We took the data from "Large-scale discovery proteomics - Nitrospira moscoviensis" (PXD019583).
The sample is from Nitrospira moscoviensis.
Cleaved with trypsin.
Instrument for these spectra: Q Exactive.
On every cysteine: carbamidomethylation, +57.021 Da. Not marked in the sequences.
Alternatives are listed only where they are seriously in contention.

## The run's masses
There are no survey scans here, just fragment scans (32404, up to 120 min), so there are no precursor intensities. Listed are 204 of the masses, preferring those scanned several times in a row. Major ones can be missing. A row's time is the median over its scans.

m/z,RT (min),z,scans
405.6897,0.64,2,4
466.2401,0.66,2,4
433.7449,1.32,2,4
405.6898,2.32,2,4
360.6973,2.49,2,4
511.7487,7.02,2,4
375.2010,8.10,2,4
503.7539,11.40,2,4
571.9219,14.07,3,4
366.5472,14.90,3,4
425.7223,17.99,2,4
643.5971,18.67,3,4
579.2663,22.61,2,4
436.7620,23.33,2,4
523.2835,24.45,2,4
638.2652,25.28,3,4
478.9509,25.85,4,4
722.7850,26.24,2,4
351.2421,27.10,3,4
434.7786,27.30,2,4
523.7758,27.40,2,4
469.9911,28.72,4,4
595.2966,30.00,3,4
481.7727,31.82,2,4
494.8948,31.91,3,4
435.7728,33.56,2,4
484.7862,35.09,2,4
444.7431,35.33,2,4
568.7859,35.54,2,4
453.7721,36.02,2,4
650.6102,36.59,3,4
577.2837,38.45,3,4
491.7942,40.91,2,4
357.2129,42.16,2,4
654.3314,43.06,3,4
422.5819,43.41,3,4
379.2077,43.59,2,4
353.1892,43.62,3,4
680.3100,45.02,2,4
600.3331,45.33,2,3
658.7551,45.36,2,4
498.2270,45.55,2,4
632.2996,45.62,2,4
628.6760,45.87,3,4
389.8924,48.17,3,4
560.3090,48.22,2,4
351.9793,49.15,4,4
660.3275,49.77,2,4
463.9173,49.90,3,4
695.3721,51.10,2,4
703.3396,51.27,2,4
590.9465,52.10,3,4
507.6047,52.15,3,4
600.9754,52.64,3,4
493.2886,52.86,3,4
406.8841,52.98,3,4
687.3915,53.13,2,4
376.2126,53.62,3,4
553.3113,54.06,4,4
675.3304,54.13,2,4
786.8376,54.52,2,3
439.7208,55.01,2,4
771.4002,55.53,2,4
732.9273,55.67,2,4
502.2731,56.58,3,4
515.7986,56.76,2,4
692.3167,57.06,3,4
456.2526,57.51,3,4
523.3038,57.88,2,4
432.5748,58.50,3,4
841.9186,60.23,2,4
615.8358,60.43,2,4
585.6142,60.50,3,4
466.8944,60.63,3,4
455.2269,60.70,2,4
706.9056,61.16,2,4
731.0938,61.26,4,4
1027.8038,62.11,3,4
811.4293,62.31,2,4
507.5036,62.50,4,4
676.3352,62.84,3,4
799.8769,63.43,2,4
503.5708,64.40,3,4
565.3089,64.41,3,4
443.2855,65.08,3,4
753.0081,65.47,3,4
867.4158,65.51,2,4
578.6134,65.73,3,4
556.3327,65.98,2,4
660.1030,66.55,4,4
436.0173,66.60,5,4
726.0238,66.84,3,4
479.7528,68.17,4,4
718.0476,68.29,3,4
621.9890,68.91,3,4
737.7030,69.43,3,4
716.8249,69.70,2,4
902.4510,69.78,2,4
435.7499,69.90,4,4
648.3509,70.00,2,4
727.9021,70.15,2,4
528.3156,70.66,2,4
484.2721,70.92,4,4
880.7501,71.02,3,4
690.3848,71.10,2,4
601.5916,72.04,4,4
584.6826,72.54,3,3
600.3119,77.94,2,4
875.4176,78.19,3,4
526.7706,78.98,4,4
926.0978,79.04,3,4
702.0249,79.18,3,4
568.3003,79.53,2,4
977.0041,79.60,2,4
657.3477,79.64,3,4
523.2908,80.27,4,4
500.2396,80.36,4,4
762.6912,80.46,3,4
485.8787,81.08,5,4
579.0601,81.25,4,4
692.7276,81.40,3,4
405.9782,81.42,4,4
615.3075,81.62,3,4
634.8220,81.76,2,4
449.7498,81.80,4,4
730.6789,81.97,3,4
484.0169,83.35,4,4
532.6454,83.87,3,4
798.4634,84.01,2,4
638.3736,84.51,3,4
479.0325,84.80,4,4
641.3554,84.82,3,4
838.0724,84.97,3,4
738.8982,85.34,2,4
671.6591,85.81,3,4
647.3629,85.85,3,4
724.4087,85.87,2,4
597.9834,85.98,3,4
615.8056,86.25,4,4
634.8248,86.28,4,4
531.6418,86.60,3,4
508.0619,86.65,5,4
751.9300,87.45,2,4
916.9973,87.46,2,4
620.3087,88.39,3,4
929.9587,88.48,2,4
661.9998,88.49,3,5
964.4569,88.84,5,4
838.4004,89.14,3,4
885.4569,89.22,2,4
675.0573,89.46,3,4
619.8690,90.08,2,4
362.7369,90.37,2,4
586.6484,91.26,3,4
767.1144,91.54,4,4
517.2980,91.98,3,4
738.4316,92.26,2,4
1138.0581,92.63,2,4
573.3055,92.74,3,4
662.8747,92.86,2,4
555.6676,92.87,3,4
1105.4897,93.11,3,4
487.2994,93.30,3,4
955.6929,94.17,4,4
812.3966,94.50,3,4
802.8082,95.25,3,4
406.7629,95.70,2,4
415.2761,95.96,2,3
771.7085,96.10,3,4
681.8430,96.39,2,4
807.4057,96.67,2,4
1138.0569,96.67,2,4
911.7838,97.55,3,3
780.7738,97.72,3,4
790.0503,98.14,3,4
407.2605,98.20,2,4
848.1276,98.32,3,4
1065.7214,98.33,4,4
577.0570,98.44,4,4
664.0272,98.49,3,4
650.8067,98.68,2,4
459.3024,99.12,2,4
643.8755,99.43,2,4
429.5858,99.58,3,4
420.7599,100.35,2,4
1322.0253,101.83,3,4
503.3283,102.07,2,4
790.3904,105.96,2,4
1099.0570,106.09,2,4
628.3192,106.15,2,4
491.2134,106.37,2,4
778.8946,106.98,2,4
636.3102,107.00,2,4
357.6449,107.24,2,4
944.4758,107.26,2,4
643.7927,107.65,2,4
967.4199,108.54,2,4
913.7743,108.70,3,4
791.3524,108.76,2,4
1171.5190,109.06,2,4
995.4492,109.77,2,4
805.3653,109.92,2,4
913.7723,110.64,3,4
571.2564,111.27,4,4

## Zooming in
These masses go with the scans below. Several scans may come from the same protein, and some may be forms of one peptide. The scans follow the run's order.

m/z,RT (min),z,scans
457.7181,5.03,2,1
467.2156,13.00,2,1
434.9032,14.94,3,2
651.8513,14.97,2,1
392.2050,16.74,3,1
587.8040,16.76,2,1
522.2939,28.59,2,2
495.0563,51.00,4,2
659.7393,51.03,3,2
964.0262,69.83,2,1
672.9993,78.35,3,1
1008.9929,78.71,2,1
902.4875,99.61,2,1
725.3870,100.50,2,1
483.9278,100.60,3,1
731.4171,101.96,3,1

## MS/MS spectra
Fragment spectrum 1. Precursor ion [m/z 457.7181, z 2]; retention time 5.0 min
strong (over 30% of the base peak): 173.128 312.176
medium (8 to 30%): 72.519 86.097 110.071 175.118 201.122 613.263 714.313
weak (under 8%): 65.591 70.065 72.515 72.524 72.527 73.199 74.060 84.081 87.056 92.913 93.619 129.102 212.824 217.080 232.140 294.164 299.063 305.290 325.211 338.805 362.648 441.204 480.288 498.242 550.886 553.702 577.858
Assignment: SLTDADHR [very high, 99%]
From: ATP synthase subunit b (atpF, A0A0K2GI75)
Peak labels: imm. T at 74.06, imm. L/I at 86.10, imm. H at 110.07, a2 at 173.13, y1 at 175.12, b2 at 201.12, int TD at 217.08, y2-18 at 294.16, y2 at 312.18, y4 at 498.24, y5 at 613.26, y6 at 714.31

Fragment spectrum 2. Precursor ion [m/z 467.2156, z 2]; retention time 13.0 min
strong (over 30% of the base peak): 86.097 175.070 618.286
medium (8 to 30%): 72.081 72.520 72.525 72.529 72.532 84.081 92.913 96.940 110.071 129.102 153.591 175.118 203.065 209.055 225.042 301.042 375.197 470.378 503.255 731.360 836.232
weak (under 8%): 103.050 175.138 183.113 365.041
Assignment: DSLDQAER [very high, 99%]
From: ATP synthase subunit b (atpF, A0A0K2GI75)
Peak labels: imm. L/I at 86.10, a2 at 175.07, y1 at 175.12, b2 at 203.07, y3 at 375.20, y4 at 503.26, y5 at 618.29, y6 at 731.36

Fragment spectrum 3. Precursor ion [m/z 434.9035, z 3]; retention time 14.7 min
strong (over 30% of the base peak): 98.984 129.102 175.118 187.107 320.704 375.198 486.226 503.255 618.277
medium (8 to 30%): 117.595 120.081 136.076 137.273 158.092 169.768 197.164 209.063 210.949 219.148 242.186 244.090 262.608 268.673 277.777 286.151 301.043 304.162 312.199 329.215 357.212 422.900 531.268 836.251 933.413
Relative to scan 2, the neutral mass is about 369.27 Da heavier. Shared peaks include that scan's y1, y3, y4 and y5.
Assignment: KIKDSLDQAER [very high, 99%]
From: ATP synthase subunit b (atpF, A0A0K2GI75)
Peak labels: y1-17 at 158.09, y1 at 175.12, b2 at 242.19, int DQ at 244.09, y2-18 at 286.15, y2 at 304.16, int IKD at 357.21, y3 at 375.20, y4-17 at 486.23, y4 at 503.26, y9^2 at 531.27, y5 at 618.28, y8 at 933.41

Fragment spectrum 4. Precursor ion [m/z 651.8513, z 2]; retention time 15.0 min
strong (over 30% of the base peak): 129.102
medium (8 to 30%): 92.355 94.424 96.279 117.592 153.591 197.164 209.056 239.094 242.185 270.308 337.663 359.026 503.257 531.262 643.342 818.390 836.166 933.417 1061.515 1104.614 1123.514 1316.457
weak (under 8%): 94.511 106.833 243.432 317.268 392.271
The same neutral mass as scan 3, in a different charge state and at about the same time. The peaks in common include scan 3's b2, y4, y8 and y9^2.
Assignment: KIKDSLDQAER [high, 90%]
From: ATP synthase subunit b (atpF, A0A0K2GI75)
Peak labels: b2 at 242.19, y4 at 503.26, y9^2 at 531.26, p-17^2 at 643.34, y7 at 818.39, y8 at 933.42, y9 at 1061.52

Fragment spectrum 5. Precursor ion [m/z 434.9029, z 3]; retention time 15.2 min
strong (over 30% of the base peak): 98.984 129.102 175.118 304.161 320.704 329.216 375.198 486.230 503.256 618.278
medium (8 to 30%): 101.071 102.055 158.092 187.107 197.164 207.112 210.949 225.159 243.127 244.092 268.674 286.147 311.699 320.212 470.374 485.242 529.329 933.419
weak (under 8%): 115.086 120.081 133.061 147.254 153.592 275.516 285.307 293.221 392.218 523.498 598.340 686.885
Same precursor as scan 3 and at about the same time. Recurring here: that scan's y1, y2, y3, y4, y5 and y8.
Assignment: KIKDSLDQAER [very high, 99%]
From: ATP synthase subunit b (atpF, A0A0K2GI75)
Peak labels: imm. Q at 101.07, imm. E at 102.06, y1-17 at 158.09, y1 at 175.12, b2-17 at 225.16, y4-18^2 at 243.13, int DQ at 244.09, y2-18 at 286.15, y2 at 304.16, y3 at 375.20, b7-17^2 at 392.22, y4-18 at 485.24, y4-17 at 486.23, y4 at 503.26, y5 at 618.28, y8 at 933.42

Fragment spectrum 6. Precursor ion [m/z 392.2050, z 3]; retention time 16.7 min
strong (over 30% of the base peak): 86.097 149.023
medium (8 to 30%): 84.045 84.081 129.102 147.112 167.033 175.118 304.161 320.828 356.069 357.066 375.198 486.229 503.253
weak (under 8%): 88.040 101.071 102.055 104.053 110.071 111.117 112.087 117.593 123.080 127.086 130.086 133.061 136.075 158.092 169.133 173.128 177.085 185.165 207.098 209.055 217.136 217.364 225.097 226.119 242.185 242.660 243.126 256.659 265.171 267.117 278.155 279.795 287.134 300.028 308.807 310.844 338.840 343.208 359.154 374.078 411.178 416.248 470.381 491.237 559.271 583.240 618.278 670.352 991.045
Relative to scan 5, this peptide measures about 128.09 Da lighter. Shared peaks include scan 5's y1, y2, y3, y4 and y5.
Assignment: IKDSLDQAER [very high, 99%]
From: ATP synthase subunit b (atpF, A0A0K2GI75)
Peak labels: imm. E-18 at 84.05, imm. K-17 at 84.08, imm. L/I at 86.10, imm. D at 88.04, imm. Q at 101.07, imm. E at 102.06, imm. R-17 at 112.09, y1-17 at 158.09, y1 at 175.12, b2 at 242.19, y4-18^2 at 243.13, y2-17 at 287.13, y2 at 304.16, y3 at 375.20, y4-17 at 486.23, y4 at 503.25, y5 at 618.28

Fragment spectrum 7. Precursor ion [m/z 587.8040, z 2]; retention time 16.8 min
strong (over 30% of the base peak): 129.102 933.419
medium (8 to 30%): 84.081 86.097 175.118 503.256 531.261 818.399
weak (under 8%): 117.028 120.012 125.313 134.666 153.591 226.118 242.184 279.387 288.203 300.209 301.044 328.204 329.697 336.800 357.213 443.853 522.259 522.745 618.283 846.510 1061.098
The same neutral mass as scan 6, at another charge and at about the same time. The peaks in common include scan 6's b2, y1, y4 and y5.
Assignment: IKDSLDQAER [very high, 99%]
From: ATP synthase subunit b (atpF, A0A0K2GI75)
Peak labels: imm. K-17 at 84.08, imm. L/I at 86.10, y1 at 175.12, b2 at 242.18, b3 at 357.21, y4 at 503.26, y9-18^2 at 522.26, y9-17^2 at 522.75, y9^2 at 531.26, y5 at 618.28, y7 at 818.40, y8 at 933.42

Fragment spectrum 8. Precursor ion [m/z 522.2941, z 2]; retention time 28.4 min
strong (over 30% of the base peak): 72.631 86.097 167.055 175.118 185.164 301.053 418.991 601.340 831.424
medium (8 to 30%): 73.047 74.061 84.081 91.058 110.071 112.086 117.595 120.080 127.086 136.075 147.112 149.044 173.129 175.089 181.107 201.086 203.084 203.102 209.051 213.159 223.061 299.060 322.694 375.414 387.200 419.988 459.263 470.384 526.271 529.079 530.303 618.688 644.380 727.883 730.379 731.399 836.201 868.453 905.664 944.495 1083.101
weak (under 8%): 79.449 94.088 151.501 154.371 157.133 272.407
Assignment: VLTEAAINGR [very high, 99%]
From: DNA-directed RNA polymerase subunit beta' (rpoC, A0A0K2G9J9)
Peak labels: imm. T at 74.06, imm. L/I at 86.10, imm. R-17 at 112.09, y1 at 175.12, a2 at 185.16, b2 at 213.16, y4 at 459.26, y5 at 530.30, y6 at 601.34, y7 at 730.38, y8 at 831.42

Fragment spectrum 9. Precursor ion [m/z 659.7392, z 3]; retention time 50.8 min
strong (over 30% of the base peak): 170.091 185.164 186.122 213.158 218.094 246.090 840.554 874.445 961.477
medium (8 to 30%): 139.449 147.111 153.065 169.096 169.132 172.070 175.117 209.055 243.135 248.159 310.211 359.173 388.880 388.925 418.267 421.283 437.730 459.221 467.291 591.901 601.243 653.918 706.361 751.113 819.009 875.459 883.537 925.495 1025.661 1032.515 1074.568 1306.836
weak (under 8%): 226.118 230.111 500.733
Assignment: VLESGGKPALGKPVLLGITK [high, 90%]
From: DNA-directed RNA polymerase subunit beta' (rpoC, A0A0K2G9J9)
Peak labels: y1 at 147.11, a2 at 185.16, b2 at 213.16, y2 at 248.16, int PVL at 310.21, y4 at 418.27, int PALGK at 467.29, y13^2 at 653.92, y8 at 840.55, y10 at 1025.66, y13 at 1306.84

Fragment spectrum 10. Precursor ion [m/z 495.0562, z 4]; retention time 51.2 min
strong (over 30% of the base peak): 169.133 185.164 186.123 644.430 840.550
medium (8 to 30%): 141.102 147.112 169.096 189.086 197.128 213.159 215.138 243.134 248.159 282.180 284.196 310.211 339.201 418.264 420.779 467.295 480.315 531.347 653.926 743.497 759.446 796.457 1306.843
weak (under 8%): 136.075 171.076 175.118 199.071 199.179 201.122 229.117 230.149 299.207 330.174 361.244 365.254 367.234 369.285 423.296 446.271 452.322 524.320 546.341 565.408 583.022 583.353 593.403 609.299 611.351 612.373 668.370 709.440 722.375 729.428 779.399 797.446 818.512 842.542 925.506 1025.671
The same neutral mass as scan 9, in a different charge state and at about the same time. The peaks in common include scan 9's b2, y1, y2, y4, y8, y10, y13 and y13^2.
Assignment: VLESGGKPALGKPVLLGITK [very high, 99%]
From: DNA-directed RNA polymerase subunit beta' (rpoC, A0A0K2G9J9)
Peak labels: int PA-28 at 141.10, y1 at 147.11, int PA at 169.10, int PV-28 at 169.13, a2 at 185.16, int GK at 186.12, int PV at 197.13, y4-17^2 at 201.12, b2 at 213.16, int IT at 215.14, y2-18 at 230.15, int LE at 243.13, y2 at 248.16, int PAL at 282.18, int LLG at 284.20, int LGK at 299.21, int PVL at 310.21, int SGGK at 330.17, int PALG at 339.20, y3 at 361.24, y4 at 418.26, y8^2 at 420.78, int PVLL at 423.30, int PALGK at 467.30, int PVLLG at 480.32, y5 at 531.35, int PVLLGI at 593.40, y6 at 644.43, y13^2 at 653.93, y7 at 743.50, y17^2 at 818.51, y8 at 840.55, y10 at 1025.67, y13 at 1306.84

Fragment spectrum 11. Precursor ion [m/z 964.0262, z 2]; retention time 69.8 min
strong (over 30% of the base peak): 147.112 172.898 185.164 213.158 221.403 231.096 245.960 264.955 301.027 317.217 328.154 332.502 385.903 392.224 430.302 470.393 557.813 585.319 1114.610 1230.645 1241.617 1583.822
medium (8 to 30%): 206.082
Assignment: VLTEAAIN[Deamidated]GREDNLLGLK [moderate, 65%] or something else [very low, 35%]
From: DNA-directed RNA polymerase subunit beta' (rpoC, A0A0K2G9J9), if the peptide is right
Peak labels: y1 at 147.11, a2 at 185.16, b2 at 213.16, int TE at 231.10, y3 at 317.22, y4 at 430.30, y10^2 at 557.81, b6 at 585.32, y10 at 1114.61

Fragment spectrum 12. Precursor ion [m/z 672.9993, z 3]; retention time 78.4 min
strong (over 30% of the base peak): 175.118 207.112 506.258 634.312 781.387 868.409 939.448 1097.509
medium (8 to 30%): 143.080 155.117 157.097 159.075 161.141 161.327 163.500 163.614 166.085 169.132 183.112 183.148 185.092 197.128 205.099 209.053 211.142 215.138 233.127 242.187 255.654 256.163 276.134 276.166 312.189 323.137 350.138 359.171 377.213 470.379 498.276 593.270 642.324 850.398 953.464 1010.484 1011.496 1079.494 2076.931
Assignment: AALTTDSFISAASFQETTR [very high, 99%]
From: DNA-directed RNA polymerase subunit beta' (rpoC, A0A0K2G9J9)
Peak labels: b2 at 143.08, int SA at 159.08, y1 at 175.12, int LT-18 at 197.13, int LT at 215.14, b3 at 256.16, int FQ at 276.13, y2 at 276.17, y3 at 377.21, y4 at 506.26, y5 at 634.31, y6 at 781.39, y7-18 at 850.40, y7 at 868.41, y8 at 939.45, y9 at 1010.48, y9+i at 1011.50, y10-18 at 1079.49, y10 at 1097.51

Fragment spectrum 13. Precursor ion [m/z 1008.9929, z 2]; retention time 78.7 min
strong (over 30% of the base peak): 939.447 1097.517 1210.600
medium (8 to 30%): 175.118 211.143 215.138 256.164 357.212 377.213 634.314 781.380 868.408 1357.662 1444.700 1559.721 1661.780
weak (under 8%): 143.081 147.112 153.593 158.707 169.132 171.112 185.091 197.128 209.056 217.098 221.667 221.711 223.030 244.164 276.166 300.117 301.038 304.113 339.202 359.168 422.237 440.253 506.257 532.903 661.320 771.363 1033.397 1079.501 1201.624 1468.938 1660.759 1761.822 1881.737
The same neutral mass as scan 12, at another charge and at about the same time. Recurring here: that scan's y2, y3, y4, y5, y6, y7, y8 and y10.
Assignment: AALTTDSFISAASFQETTR [very high, 99%]
From: DNA-directed RNA polymerase subunit beta' (rpoC, A0A0K2G9J9)
Peak labels: b2 at 143.08, y1 at 175.12, int LT-18 at 197.13, int LT at 215.14, b3 at 256.16, y2 at 276.17, int TDS at 304.11, b4-18 at 339.20, b4 at 357.21, y3 at 377.21, b5-18 at 440.25, y4 at 506.26, y5 at 634.31, y14-18^2 at 771.36, y6 at 781.38, y7 at 868.41, y8 at 939.45, y10-18 at 1079.50, y10 at 1097.52, y11 at 1210.60, y12 at 1357.66, y13 at 1444.70, y14 at 1559.72, y15 at 1660.76, y16 at 1761.82

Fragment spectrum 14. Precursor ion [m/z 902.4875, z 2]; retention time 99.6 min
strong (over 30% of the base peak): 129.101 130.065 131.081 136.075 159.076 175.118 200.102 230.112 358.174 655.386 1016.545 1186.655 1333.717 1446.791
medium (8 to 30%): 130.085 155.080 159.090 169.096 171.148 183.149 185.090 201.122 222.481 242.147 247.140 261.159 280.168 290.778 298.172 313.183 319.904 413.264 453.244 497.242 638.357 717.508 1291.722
Assignment: SAAQLFGLDFVPLQAAR [very high, 99%]
From: Putative Transcriptional regulator ModE (NITMOv2_1525, A0A0K2GAI8)
Peak labels: a2 at 131.08, b2 at 159.08, y1 at 175.12, int AQ at 200.10, b3 at 230.11, int QL at 242.15, int LF at 261.16, int AQL at 313.18, b4 at 358.17, b5-18 at 453.24, y6-17 at 638.36, y6 at 655.39, y9 at 1016.55, y11 at 1186.66, y12 at 1333.72, y13 at 1446.79

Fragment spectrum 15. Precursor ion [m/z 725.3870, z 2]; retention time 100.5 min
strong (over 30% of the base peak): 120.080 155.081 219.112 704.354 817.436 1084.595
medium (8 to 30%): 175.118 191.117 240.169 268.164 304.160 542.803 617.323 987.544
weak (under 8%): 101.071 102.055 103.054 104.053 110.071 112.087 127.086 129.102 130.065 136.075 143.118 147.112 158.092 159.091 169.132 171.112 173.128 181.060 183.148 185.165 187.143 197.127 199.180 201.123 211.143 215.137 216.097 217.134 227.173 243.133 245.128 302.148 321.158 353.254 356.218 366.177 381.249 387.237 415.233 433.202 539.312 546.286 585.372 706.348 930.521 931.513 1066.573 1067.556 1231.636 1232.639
Assignment: FAFPGILSALEER [very high, 99%]
From: ATP synthase subunit b (atpF, A0A0K2GI75)
Peak labels: imm. E at 102.06, imm. R-17 at 112.09, imm. F at 120.08, int PG-28 at 127.09, int GI-28 at 143.12, int PG at 155.08, y1-17 at 158.09, int GI at 171.11, int LS-28 at 173.13, y1 at 175.12, a2 at 191.12, int IL-28 at 199.18, int LS at 201.12, int LE-28 at 215.14, int FP-28 at 217.13, b2 at 219.11, int IL at 227.17, int LE at 243.13, int FP at 245.13, int PGI at 268.16, int FPG at 302.15, y2 at 304.16, b3 at 366.18, int PGIL at 381.25, int FPGI at 415.23, y3 at 433.20, y10^2 at 542.80, y4 at 546.29, y5 at 617.32, y6 at 704.35, y7 at 817.44, y8 at 930.52, y9 at 987.54, y10 at 1084.60

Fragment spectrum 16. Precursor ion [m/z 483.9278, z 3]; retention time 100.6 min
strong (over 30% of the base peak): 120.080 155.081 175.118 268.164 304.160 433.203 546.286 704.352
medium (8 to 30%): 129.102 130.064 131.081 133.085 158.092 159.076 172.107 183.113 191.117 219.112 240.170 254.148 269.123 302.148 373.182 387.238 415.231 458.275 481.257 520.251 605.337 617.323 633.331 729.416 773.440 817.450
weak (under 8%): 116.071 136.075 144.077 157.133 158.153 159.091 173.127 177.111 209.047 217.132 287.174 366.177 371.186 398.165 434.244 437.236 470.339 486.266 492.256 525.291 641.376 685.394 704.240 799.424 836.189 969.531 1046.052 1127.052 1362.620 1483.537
The same neutral mass as scan 15, at another charge and at about the same time. The peaks in common include that scan's b3, y1, y2, y3, y4, y5, y6 and y7.
Assignment: FAFPGILSALEER [very high, 99%]
From: ATP synthase subunit b (atpF, A0A0K2GI75)
Peak labels: imm. F at 120.08, int SA-28 at 131.08, int PG at 155.08, y1-17 at 158.09, int SA at 159.08, y1 at 175.12, a2 at 191.12, b2 at 219.11, int PGI at 268.16, int FPG at 302.15, y2 at 304.16, b3 at 366.18, int AFPG at 373.18, int FPGI at 415.23, y3 at 433.20, a5 at 492.26, b5 at 520.25, y4 at 546.29, a6 at 605.34, y5 at 617.32, b6 at 633.33, y6 at 704.35, y7-18 at 799.42, y7 at 817.45, y9-18 at 969.53

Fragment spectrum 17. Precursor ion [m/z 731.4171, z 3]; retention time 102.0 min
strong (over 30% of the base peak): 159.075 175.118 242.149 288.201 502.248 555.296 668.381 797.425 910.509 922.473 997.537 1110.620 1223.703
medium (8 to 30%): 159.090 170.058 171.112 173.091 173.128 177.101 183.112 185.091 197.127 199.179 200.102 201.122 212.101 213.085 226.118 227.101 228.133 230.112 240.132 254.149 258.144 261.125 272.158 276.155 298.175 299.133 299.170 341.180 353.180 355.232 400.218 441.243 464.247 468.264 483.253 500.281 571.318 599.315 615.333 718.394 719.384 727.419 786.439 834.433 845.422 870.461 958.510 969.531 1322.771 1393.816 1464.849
Assignment: TGLSAAQVAAVLLSLELSGHVR [very high, 99%]
From: Uncharacterized protein (smf, A0A0K2G8W8)
Peak labels: b2 at 159.08, int GL at 171.11, int LS-28 at 173.13, y1 at 175.12, int LS-18 at 183.11, int AQ at 200.10, int LS at 201.12, int SAA-18 at 212.10, int QV at 228.13, int SAA at 230.11, int GLS-18 at 240.13, int VAA at 242.15, b3-18 at 254.15, int GLS at 258.14, b3 at 272.16, int AQV at 299.17, b4-18 at 341.18, int AAVL at 355.23, y4 at 468.26, b6-18 at 483.25, y5 at 555.30, y6 at 668.38, y7 at 797.43, b10 at 870.46, y8 at 910.51, b11 at 969.53, y9 at 997.54, y10 at 1110.62, y11 at 1223.70, y12 at 1322.77, y13 at 1393.82, y14 at 1464.85

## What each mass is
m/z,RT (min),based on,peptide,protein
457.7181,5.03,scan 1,SLTDADHR,atpF
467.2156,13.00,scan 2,DSLDQAER,atpF
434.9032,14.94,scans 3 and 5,KIKDSLDQAER,atpF
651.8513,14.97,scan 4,KIKDSLDQAER,atpF
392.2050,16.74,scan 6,IKDSLDQAER,atpF
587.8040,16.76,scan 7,IKDSLDQAER,atpF
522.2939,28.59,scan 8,VLTEAAINGR,rpoC
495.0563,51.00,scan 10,VLESGGKPALGKPVLLGITK,rpoC
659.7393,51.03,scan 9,VLESGGKPALGKPVLLGITK,rpoC
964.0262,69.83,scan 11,VLTEAAIN[Deamidated]GREDNLLGLK (uncertain),"rpoC, if the peptide is right"
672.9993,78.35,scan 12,AALTTDSFISAASFQETTR,rpoC
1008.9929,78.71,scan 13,AALTTDSFISAASFQETTR,rpoC
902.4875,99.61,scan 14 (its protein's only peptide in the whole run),SAAQLFGLDFVPLQAAR,Putative Transcriptional regulator ModE (A0A0K2GAI8) (rests on one peptide)
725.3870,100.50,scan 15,FAFPGILSALEER,atpF
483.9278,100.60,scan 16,FAFPGILSALEER,atpF
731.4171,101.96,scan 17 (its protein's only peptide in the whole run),TGLSAAQVAAVLLSLELSGHVR,smf (rests on one peptide)

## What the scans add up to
- Scans 1, 2, 3, 4, 5, 6, 7, 15 and 16: 5 peptides of ATP synthase subunit b (atpF, A0A0K2GI75). These scans cover residues 30-42, 45-55 and 145-152 of its 168 residues.
- Scans 8, 9, 10, 12 and 13: 3 peptides of DNA-directed RNA polymerase subunit beta' (rpoC, A0A0K2G9J9). These scans cover residues 1281-1329 of its 1395 residues. Scan 11 may belong here too.